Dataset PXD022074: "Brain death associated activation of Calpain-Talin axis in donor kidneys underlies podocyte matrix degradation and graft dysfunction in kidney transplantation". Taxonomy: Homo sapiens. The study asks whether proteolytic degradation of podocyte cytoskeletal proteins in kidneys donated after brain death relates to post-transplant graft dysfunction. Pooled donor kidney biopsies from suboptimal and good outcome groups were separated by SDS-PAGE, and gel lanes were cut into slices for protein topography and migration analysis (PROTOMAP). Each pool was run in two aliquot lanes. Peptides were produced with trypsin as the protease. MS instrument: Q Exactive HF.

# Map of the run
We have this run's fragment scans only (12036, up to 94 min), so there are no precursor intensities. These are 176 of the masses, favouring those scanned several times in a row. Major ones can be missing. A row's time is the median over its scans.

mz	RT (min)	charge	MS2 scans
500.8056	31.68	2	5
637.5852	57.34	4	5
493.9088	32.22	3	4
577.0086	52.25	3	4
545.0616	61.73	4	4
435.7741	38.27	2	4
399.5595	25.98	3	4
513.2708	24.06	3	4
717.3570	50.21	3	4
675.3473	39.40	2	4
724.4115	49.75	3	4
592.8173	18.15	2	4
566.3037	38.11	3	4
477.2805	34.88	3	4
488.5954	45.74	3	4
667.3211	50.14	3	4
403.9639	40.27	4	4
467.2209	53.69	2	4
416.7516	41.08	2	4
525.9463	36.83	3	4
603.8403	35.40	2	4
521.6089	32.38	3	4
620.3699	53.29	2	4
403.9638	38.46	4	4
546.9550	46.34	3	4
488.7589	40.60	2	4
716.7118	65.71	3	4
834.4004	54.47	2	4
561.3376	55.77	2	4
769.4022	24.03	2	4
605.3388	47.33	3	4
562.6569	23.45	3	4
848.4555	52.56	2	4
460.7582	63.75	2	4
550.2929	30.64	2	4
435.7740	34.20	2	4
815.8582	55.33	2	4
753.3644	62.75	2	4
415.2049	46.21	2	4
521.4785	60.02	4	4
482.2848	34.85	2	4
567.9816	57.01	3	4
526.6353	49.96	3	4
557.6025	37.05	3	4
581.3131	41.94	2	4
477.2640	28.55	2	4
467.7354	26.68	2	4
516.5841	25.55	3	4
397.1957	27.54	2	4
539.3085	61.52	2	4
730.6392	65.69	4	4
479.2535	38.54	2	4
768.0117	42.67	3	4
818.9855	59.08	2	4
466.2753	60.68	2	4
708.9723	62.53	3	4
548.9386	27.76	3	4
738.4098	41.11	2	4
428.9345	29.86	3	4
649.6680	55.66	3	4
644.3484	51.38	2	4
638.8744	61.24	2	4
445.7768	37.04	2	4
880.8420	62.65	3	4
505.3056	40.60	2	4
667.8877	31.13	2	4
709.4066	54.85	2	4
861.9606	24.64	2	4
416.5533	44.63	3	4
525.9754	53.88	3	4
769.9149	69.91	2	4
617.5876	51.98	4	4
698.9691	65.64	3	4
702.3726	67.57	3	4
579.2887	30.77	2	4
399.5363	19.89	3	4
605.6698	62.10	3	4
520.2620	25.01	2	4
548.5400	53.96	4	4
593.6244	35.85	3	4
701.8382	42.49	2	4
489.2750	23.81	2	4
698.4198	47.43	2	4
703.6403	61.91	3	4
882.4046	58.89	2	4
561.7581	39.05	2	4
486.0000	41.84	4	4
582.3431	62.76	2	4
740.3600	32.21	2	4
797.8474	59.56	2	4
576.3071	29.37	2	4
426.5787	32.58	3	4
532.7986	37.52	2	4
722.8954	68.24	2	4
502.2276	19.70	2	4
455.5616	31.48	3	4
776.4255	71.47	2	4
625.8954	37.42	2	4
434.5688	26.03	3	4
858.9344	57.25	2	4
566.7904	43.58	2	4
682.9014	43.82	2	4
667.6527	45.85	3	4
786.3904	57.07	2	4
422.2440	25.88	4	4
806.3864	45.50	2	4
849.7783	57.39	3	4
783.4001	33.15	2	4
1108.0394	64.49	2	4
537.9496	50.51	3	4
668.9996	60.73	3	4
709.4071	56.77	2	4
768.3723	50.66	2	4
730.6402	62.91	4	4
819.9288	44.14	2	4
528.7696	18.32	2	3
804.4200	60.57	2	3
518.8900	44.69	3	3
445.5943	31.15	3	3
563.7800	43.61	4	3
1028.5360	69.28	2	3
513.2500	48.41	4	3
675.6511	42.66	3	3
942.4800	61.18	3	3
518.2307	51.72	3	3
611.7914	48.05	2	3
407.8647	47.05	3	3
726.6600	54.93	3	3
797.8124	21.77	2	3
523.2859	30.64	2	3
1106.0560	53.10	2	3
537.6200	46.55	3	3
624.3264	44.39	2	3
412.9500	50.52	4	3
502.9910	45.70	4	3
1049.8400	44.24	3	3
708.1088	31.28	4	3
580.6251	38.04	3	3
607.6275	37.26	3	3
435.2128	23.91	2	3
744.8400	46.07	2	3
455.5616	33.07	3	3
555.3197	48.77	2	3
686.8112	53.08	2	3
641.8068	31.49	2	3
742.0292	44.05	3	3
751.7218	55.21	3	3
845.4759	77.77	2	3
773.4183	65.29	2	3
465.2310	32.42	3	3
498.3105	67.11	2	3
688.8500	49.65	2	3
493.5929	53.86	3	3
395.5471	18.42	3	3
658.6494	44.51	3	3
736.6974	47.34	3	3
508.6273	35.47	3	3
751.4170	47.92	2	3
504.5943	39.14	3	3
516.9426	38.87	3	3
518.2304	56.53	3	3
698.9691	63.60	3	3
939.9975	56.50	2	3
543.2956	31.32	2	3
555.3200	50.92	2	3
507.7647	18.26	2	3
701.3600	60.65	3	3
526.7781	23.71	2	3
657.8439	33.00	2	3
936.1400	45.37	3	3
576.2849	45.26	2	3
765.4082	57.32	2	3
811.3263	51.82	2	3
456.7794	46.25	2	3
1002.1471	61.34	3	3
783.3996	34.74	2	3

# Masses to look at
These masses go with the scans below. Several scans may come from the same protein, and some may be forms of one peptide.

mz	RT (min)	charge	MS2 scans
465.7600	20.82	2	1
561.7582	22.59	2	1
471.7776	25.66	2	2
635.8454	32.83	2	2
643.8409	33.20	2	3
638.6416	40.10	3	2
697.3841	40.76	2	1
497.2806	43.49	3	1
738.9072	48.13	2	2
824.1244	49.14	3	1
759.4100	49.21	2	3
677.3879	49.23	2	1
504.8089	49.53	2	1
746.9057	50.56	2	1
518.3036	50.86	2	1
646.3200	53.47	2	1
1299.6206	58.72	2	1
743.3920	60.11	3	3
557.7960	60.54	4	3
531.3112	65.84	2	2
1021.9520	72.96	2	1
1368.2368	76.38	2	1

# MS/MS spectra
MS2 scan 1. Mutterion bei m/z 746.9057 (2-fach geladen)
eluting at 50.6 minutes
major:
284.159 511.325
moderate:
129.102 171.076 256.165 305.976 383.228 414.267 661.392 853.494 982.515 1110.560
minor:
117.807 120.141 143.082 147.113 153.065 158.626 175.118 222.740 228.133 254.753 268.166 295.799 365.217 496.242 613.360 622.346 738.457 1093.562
Best candidate: [Acetyl]-AGIVQEDVQPPGLK
Confidence: good, 85%
Other candidates: nothing close
Source protein: Small integral membrane protein 20 (SMIM20, Q8N5G0)
Fragment matches:
511.325,y5
284.159,b3
171.076,b2
256.165,a3
982.515,y9
383.228,b4
129.102,y1-H2O
414.267,y4
1110.560,y10
853.494,y8
143.082,a2
153.065,b2-H2O
228.133,int(VQ)
738.457,y7
147.113,y1
1093.562,y10-NH3
622.346,y6-NH3
365.217,b4-H2O
268.166,int(PGL)

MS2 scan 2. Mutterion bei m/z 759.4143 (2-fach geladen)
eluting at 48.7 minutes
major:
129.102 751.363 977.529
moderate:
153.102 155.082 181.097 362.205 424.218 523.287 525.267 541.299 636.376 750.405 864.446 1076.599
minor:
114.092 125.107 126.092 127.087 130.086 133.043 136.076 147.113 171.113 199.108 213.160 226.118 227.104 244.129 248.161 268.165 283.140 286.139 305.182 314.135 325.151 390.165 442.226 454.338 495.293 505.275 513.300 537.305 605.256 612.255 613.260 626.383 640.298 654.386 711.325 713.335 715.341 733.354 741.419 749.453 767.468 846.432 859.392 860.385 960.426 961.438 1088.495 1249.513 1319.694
Best candidate: [Acetyl]-VGDKVLLPEYGGTK
Confidence: good, 85%
Other candidates: nothing close
Source protein: 10 kDa heat shock protein, mitochondrial (HSPE1, P61604)
Fragment matches:
751.363,y7
977.529,y9
129.102,y1-H2O
181.097,b2-H2O
864.446,y8
523.287,b5-H2O
1076.599,y10
525.267,y5
541.299,b5
424.218,b4-H2O
362.205,y4
750.405,precursor-H2O++
636.376,b6-H2O
171.113,a2
442.226,b4
733.354,y7-H2O
749.453,b7-H2O
244.129,int(DK)
654.386,b6
147.113,y1
305.182,y3
314.135,b3
626.383,a6
199.108,b2
114.092,a1
136.076,imm(Y)
513.300,a5
248.161,y2
227.104,int(PE)
605.256,int(PEYGGT)
767.468,b7
390.165,int(PEY)
846.432,y8-H2O
130.086,y1-NH3
454.338,int(KVLL)
286.139,a3
213.160,int(VL)

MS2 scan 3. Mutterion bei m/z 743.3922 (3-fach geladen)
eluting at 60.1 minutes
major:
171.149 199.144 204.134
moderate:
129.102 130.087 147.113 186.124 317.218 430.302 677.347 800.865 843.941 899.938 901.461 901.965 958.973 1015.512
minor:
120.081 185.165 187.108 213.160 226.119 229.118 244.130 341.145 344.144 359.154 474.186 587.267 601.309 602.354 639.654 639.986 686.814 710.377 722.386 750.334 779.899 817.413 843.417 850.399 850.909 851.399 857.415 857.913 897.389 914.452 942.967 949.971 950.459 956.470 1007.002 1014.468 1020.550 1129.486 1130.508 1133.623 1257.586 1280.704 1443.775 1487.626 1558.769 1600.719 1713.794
Best candidate: VVLDDKDYFLFRDGDILGK
Confidence: firm, 99%
Other candidates: nothing close
Source protein: 10 kDa heat shock protein, mitochondrial (HSPE1, P61604)
Fragment matches:
171.149,a2
204.134,y2
199.144,b2
129.102,y1-H2O
317.218,y3
1015.512,y17++
147.113,y1
430.302,y4
958.973,y16++
677.347,y17+++
186.124,y2-H2O
899.938,b15++
901.965,y15++ isotope
130.087,y1-NH3
843.941,y14++
901.461,y15++
779.899,y13++
639.986,y16+++ isotope
722.386,y12++
244.130,int(DK)
185.165,int(VL-CO)
1443.775,y12
1020.550,y9
602.354,y6
639.654,y16+++
1280.704,y11
359.154,int(DDK)
1133.623,y10
344.144,int(LDD)
120.081,imm(F)
187.108,y2-NH3
474.186,int(DDKD)
950.459,y16-NH3++
1007.002,y17-NH3++
949.971,y16-H2O++
956.470,b16++
213.160,int(VL)
229.118,int(LD)

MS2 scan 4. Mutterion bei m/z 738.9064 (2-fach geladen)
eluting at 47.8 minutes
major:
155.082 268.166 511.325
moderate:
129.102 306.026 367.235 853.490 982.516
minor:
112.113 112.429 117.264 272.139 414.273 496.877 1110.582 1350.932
Relative to scan 1, the neutral mass is about 16.00 Da lighter. The peaks in common include scan 1's y4, y5, y9 and y10. Moved by the same mass: that scan's b2 to 155.082, b3 to 268.166, b4 to 367.235.
Best candidate: [Delta:H(2)C(2)]-AGIVQEDVQPPGLK
Confidence: good, 85%
Other candidates: nothing close
Source protein: Small integral membrane protein 20 (SMIM20, Q8N5G0)
Fragment matches:
511.325,y5
268.166,b3
155.082,b2
129.102,y1-H2O
982.516,y9
367.235,b4
414.273,y4
1110.582,y10

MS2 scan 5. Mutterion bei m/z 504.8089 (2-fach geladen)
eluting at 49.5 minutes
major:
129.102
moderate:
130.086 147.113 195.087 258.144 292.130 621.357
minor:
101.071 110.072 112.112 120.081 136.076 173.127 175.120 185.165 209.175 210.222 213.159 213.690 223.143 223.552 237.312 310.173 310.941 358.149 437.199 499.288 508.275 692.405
Best candidate: no reliable match

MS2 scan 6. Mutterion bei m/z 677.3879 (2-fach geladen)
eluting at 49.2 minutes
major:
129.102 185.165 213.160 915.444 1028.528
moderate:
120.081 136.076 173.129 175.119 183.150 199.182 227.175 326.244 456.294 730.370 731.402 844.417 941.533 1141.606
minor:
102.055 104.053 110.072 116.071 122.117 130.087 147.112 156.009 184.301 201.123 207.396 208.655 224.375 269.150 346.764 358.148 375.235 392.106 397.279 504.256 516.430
Best candidate: LVILANNC[Carbamidomethyl]PALR
Confidence: firm, 99%
Other candidates: nothing close
Source protein: Large ribosomal subunit protein eL30 (RPL30, P62888)
Fragment matches:
213.160,b2
1028.528,y9
915.444,y8
185.165,a2
844.417,y7
175.119,y1
456.294,y4
326.244,b3
1141.606,y10
730.370,y6
199.182,int(IL-CO)
227.175,int(IL)
397.279,int(VILA)

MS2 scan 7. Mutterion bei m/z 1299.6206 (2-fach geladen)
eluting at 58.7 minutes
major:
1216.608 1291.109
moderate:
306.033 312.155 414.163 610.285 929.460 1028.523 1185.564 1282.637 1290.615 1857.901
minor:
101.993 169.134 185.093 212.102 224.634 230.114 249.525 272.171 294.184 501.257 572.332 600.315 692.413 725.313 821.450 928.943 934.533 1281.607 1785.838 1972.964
Best candidate: QTSGGPVDASSEYQQELERELFK
Confidence: good, 90%
Other candidates: nothing close
Source protein: ATP synthase peripheral stalk subunit F6, mitochondrial (ATP5PF, P18859)
Fragment matches:
1291.109,precursor-NH3++
1290.615,precursor-H2O++
312.155,int(PVD)
610.285,b7-NH3
414.163,b5-NH3
692.413,y5
725.313,b8-NH3
1785.838,y14
934.533,y7
230.114,b2
212.102,b2-H2O
294.184,y2
821.450,y6
928.943,y15++

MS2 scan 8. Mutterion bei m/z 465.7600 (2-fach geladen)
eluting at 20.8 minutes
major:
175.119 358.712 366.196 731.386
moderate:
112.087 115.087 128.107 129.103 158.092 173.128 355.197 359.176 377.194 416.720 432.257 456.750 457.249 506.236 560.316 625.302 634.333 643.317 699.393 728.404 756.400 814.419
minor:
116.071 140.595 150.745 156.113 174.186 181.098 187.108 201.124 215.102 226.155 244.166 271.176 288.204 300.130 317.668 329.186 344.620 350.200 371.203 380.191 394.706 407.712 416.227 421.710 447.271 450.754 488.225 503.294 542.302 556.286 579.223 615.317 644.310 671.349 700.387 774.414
Best candidate: VDRGAGSIR
Confidence: firm, 99%
Other candidates: nothing close
Source protein: ATPase inhibitor, mitochondrial (ATP5IF1, Q9UII2)
Fragment matches:
358.712,y7++
175.119,y1
560.316,y6
173.128,int(SI-CO)
814.419,y8-NH3
728.404,a8
643.317,b7
158.092,y1-NH3
699.393,y7-NH3
457.249,precursor-NH3++
432.257,y4
756.400,b8
625.302,b7-H2O
456.750,precursor-H2O++
112.087,imm(R-NH3)
350.200,y7-NH3++
201.124,int(SI)
215.102,b2
271.176,y2-NH3
407.712,y8-NH3++
503.294,y5
416.227,y8++
556.286,b6
371.203,b3
187.108,a2
288.204,y2
542.302,y6-H2O

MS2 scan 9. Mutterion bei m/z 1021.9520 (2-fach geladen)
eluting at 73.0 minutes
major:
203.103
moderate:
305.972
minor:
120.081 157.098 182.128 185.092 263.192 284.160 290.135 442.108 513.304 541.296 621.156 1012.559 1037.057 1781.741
Best candidate: SPVSGILFNNEMDDFSSPS
Confidence: good, 90%
Other candidates: nothing close
Source protein: Glutathione hydrolase 1 proenzyme (GGT1, P19440)
Fragment matches:
203.103,y2
290.135,y3
185.092,b2
120.081,imm(F)
541.296,b6
284.160,b3
513.304,a6
157.098,a2

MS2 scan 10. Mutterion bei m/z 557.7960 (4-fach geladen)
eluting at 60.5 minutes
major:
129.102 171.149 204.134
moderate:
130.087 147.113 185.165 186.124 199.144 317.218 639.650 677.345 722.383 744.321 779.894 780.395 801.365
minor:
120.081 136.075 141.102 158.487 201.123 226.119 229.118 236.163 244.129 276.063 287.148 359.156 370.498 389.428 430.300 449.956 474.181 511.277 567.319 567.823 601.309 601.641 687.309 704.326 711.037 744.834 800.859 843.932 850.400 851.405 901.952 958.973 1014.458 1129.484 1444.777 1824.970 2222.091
The same neutral mass as scan 3, at another charge and at about the same time. Recurring here: that scan's y2, y3, y4, y12++, y13++, y16++, y16+++ and y17+++.
Best candidate: VVLDDKDYFLFRDGDILGK
Confidence: firm, 99%
Other candidates: nothing close
Source protein: 10 kDa heat shock protein, mitochondrial (HSPE1, P61604)
Fragment matches:
171.149,a2
129.102,y1-H2O
204.134,y2
199.144,b2
780.395,y13++ isotope
147.113,y1
779.894,y13++
186.124,y2-H2O
317.218,y3
130.087,y1-NH3
677.345,y17+++
639.650,y16+++
722.383,y12++
430.300,y4
359.156,int(DDK)
601.641,y15+++ isotope
120.081,imm(F)
244.129,int(DK)
958.973,y16++
229.118,int(LD)
201.123,int(LD-CO)
601.309,y15+++
567.823,y10++ isotope
474.181,int(DDKD)
136.075,imm(Y)
567.319,y10++

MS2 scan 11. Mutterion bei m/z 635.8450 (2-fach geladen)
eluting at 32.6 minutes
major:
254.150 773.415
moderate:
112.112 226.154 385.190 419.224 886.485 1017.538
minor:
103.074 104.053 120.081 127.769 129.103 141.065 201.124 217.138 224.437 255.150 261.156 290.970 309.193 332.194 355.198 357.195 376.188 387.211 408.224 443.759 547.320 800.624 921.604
Best candidate: [Delta:H(2)C(2)]-GGIMLPEKSQGK
Confidence: good, 90%
Other candidates: nothing close
Source protein: 10 kDa heat shock protein, mitochondrial (HSPE1, P61604)
Fragment matches:
254.150,b3
773.415,y7
385.190,b4
419.224,y4
1017.538,y9
226.154,a3
387.211,y7++
129.103,y1-H2O
547.320,y5
141.065,b2
355.198,int(PEK)
104.053,imm(M)
332.194,y3
357.195,a4

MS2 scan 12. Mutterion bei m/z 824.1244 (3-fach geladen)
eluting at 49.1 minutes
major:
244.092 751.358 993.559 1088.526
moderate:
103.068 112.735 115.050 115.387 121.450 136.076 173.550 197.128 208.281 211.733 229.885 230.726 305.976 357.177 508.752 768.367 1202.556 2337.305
Best candidate: GGEIQPVSVKVGDKVLLPEYGGTK
Confidence: tentative, 60%
Other candidates: nothing close
Source protein: 10 kDa heat shock protein, mitochondrial (HSPE1, P61604), if the peptide is right
Fragment matches:
751.358,y7
244.092,b3
993.559,y19++
115.050,b2
197.128,int(PV)
357.177,b4
136.076,imm(Y)

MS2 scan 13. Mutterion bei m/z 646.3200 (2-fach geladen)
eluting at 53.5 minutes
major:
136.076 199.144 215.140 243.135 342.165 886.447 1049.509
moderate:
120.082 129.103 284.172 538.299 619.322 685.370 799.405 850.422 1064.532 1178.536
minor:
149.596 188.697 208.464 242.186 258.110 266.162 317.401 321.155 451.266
Best candidate: LEYSNFSIRY
Confidence: firm, 99%
Other candidates: nothing close
Source protein: Acylphosphatase-2 (ACYP2, P14621)
Fragment matches:
215.140,a2
1049.509,y8
136.076,imm(Y)
886.447,y7
243.135,b2
538.299,y4
685.370,y5
799.405,y6
1178.536,y9
120.082,imm(F)
321.155,y2-NH3
451.266,y3

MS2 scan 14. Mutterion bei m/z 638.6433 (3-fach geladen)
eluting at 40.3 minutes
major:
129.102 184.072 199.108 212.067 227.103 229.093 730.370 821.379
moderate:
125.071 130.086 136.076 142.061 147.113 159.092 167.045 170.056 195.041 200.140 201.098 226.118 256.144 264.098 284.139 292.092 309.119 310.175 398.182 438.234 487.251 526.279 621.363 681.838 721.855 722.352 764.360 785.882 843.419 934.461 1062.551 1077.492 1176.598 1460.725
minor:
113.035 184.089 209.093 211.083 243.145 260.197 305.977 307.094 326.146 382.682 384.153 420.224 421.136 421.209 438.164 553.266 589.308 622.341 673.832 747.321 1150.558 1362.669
Best candidate: NNPEPWNKLGPNDQYK
Confidence: firm, 99%
Other candidates: nothing close
Source protein: Cytochrome c oxidase subunit NDUFA4 (NDUFA4, O00483)
Fragment matches:
129.102,y1-H2O
821.379,y7
730.370,y12++
212.067,b2-NH3
229.093,b2
199.108,int(PE-CO)
227.103,int(PE)
934.461,y8
764.360,y6
284.139,int(PW)
398.182,int(PWN)
256.144,int(PW-CO)
526.279,int(PWNK)
201.098,a2
147.113,y1
309.119,b3-NH3
1176.598,y10
843.419,y14++
681.838,y11++
722.352,y12-NH3++ isotope
438.234,y3
310.175,y2
785.882,y13-H2O++
721.855,y12-NH3++
1062.551,y9
159.092,imm(W)
136.076,imm(Y)
130.086,y1-NH3
420.224,y3-H2O
382.682,y6++
438.164,b4-NH3
243.145,int(NK)
211.083,b2-H2O
384.153,int(GPND)
421.209,y3-NH3
553.266,y4
1150.558,b10
1362.669,y11
209.093,int(PE-H2O)
326.146,b3

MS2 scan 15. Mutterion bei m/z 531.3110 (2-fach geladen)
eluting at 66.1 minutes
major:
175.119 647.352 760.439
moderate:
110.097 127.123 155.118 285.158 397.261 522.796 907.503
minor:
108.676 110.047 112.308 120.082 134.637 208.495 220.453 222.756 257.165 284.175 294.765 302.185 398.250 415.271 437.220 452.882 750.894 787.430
Best candidate: [Delta:H(2)C(2)]-KFLPLFDR
Confidence: good, 90%
Other candidates: nothing close
Source protein: 10 kDa heat shock protein, mitochondrial (HSPE1, P61604)
Fragment matches:
647.352,y5
175.119,y1
760.439,y6
907.503,y7
155.118,b1
522.796,precursor-NH3++
127.123,a1
285.158,b2-NH3
397.261,b3-H2O
120.082,imm(F)
302.185,b2
415.271,b3
284.175,b2-H2O

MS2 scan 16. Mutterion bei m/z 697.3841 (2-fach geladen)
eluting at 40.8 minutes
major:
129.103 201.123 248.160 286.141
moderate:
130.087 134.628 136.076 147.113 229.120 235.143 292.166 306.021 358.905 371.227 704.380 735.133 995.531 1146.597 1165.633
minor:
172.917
Best candidate: VEGIYKVEIDTK
Confidence: firm, 99%
Other candidates: nothing close
Source protein: Transthyretin (TTR, P02766)
Fragment matches:
248.160,y2
286.141,b3
129.103,y1-H2O
201.123,a2
147.113,y1
229.120,b2
136.076,imm(Y)
995.531,y8
292.166,int(YK)
704.380,y6
1165.633,y10
130.087,y1-NH3
1146.597,b10

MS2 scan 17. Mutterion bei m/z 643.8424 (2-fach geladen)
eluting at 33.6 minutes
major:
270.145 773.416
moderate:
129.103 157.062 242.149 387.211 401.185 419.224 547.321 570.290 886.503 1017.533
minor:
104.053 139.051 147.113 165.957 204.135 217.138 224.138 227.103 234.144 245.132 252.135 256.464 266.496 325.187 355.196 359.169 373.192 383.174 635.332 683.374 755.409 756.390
Against scan 11, this peptide measures about 15.99 Da heavier. Recurring here: scan 11's y4, y5, y7, y7++ and y9. Moved by the same mass: that scan's b2 to 157.062, b3 to 270.145, b4 to 401.185.
Best candidate: [Acetyl]-GGIMLPEKSQGK
Confidence: good, 85%
Other candidates: nothing close
Source protein: 10 kDa heat shock protein, mitochondrial (HSPE1, P61604)
Fragment matches:
773.416,y7
270.145,b3
401.185,b4
242.149,a3
886.503,y8
419.224,y4
387.211,y7++
129.103,y1-H2O
1017.533,y9
570.290,int(PEKSQ)
547.321,y5
157.062,b2
252.135,b3-H2O
227.103,int(PE)
104.053,imm(M)
147.113,y1
383.174,b4-H2O
217.138,int(IM-CO)
755.409,y7-H2O
756.390,y7-NH3
204.135,y2
635.332,precursor-NH3++
245.132,int(IM)
355.196,int(PEK)
373.192,a4
139.051,b2-H2O

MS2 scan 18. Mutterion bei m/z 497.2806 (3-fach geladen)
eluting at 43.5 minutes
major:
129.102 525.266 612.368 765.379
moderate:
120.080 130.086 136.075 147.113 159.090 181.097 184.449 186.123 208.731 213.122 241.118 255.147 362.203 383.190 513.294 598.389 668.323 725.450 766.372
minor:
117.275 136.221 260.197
Best candidate: unknown

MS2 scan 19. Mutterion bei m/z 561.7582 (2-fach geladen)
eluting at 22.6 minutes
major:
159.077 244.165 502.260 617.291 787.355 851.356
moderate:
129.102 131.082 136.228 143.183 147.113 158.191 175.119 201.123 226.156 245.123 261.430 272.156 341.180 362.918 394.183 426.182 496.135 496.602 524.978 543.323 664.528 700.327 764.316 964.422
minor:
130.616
Best candidate: TGLSM[Oxidation]DGGGSPK
Confidence: firm, 99%
Other candidates: nothing close
Source protein: Sodium/potassium-transporting ATPase subunit gamma (FXYD2, P54710)
Fragment matches:
851.356,y9
787.355,y9-CH4SO
617.291,y7
244.165,y2
159.077,b2
502.260,y6
764.316,y8
700.327,y8-CH4SO
201.123,int(LS)
131.082,a2
226.156,y2-H2O
129.102,y1-H2O
147.113,y1
394.183,y9-CH4SO++
341.180,b4-H2O
426.182,y9++
272.156,b3

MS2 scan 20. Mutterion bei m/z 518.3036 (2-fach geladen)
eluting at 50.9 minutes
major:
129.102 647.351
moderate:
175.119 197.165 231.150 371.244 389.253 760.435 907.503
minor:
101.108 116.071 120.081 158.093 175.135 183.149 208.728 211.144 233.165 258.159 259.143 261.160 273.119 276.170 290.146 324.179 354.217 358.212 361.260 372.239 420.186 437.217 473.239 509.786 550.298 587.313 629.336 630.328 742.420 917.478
Relative to scan 15, this peptide measures about 26.01 Da lighter. The peaks in common include scan 15's y1, y5, y6 and y7. Shifted by that mass: that scan's b2 to 276.170, b3 to 389.253.
Best candidate: KFLPLFDR
Confidence: firm, 99%
Other candidates: nothing close
Source protein: 10 kDa heat shock protein, mitochondrial (HSPE1, P61604)
Fragment matches:
647.351,y5
760.435,y6
907.503,y7
175.119,y1
371.244,b3-H2O
389.253,b3
259.143,b2-NH3
258.159,b2-H2O
276.170,b2
324.179,y5++
361.260,a3
211.144,int(LP)
630.328,y5-NH3
101.108,a1
120.081,imm(F)
473.239,int(PLFD)
420.186,y3-NH3
550.298,y4
183.149,int(LP-CO)
437.217,y3
358.212,int(FLP)
233.165,int(FL-CO)
742.420,y6-H2O
290.146,y2
273.119,y2-NH3
158.093,y1-NH3
261.160,int(FL)
509.786,precursor-NH3++
629.336,y5-H2O

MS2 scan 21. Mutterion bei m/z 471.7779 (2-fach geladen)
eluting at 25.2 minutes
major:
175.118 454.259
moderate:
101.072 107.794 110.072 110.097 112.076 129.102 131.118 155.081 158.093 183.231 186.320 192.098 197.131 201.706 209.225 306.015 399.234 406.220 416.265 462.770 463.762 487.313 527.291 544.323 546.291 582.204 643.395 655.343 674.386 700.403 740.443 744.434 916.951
Best candidate: [Acetyl]-RTVQQLR
Confidence: good, 85%
Other candidates: nothing close
Source protein: Guanine nucleotide-binding protein G(I)/G(S)/G(O) subunit gamma-12 (GNG12, Q9UBI6) (or a close relative)
Fragment matches:
175.118,y1
643.395,y5
544.323,y4
744.434,y6
399.234,b3
462.770,precursor-H2O++
655.343,b5
527.291,b4
416.265,y3
158.093,y1-NH3
101.072,imm(Q)

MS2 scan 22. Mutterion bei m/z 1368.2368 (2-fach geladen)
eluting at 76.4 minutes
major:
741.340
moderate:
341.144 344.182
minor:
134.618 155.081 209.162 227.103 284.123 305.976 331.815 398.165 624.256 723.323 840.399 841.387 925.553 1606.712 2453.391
Best candidate: ITKLDQILLNGNNITMLVPGGEGPEV
Confidence: tentative, 60%
Other candidates: nothing close
Source protein: U6 snRNA-associated Sm-like protein LSm5 (LSM5, Q9Y4Y9), if the peptide is right
Fragment matches:
741.340,y8
341.144,int(PGGE)
344.182,y3
284.123,int(EGP)
840.399,y9
925.553,b8
227.103,int(PE)
723.323,y8-H2O
398.165,int(PGGEG)
155.081,int(PG)

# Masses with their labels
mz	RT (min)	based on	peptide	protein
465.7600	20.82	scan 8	VDRGAGSIR	ATP5IF1
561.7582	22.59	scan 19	TGLSM[Oxidation]DGGGSPK	FXYD2
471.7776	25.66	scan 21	[Acetyl]-RTVQQLR	GNG12 (or a close relative)
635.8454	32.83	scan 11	[Delta:H(2)C(2)]-GGIMLPEKSQGK	HSPE1
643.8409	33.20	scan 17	[Acetyl]-GGIMLPEKSQGK	HSPE1
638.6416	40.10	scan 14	NNPEPWNKLGPNDQYK	NDUFA4
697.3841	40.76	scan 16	VEGIYKVEIDTK	TTR
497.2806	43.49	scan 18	not assigned	-
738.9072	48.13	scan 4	[Delta:H(2)C(2)]-AGIVQEDVQPPGLK	SMIM20
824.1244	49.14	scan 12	GGEIQPVSVKVGDKVLLPEYGGTK (uncertain)	HSPE1, if the peptide is right
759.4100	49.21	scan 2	[Acetyl]-VGDKVLLPEYGGTK	HSPE1
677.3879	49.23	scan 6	LVILANNC[Carbamidomethyl]PALR	RPL30
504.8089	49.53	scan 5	not assigned	-
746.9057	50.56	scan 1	[Acetyl]-AGIVQEDVQPPGLK	SMIM20
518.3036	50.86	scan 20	KFLPLFDR	HSPE1
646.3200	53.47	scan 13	LEYSNFSIRY	ACYP2
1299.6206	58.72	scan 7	QTSGGPVDASSEYQQELERELFK	ATP5PF
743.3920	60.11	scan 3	VVLDDKDYFLFRDGDILGK	HSPE1
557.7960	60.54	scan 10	VVLDDKDYFLFRDGDILGK	HSPE1
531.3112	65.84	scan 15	[Delta:H(2)C(2)]-KFLPLFDR	HSPE1
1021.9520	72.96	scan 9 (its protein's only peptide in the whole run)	SPVSGILFNNEMDDFSSPS	GGT1 (rests on one peptide)
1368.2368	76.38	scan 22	ITKLDQILLNGNNITMLVPGGEGPEV (uncertain)	LSM5, if the peptide is right

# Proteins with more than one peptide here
- Scans 2, 3, 10, 11, 15, 17 and 20: 4 peptides of 10 kDa heat shock protein, mitochondrial (HSPE1, P61604). These scans cover residues 8-15, 29-40 and 67-99 of its 102 residues. Scan 12 may belong here too.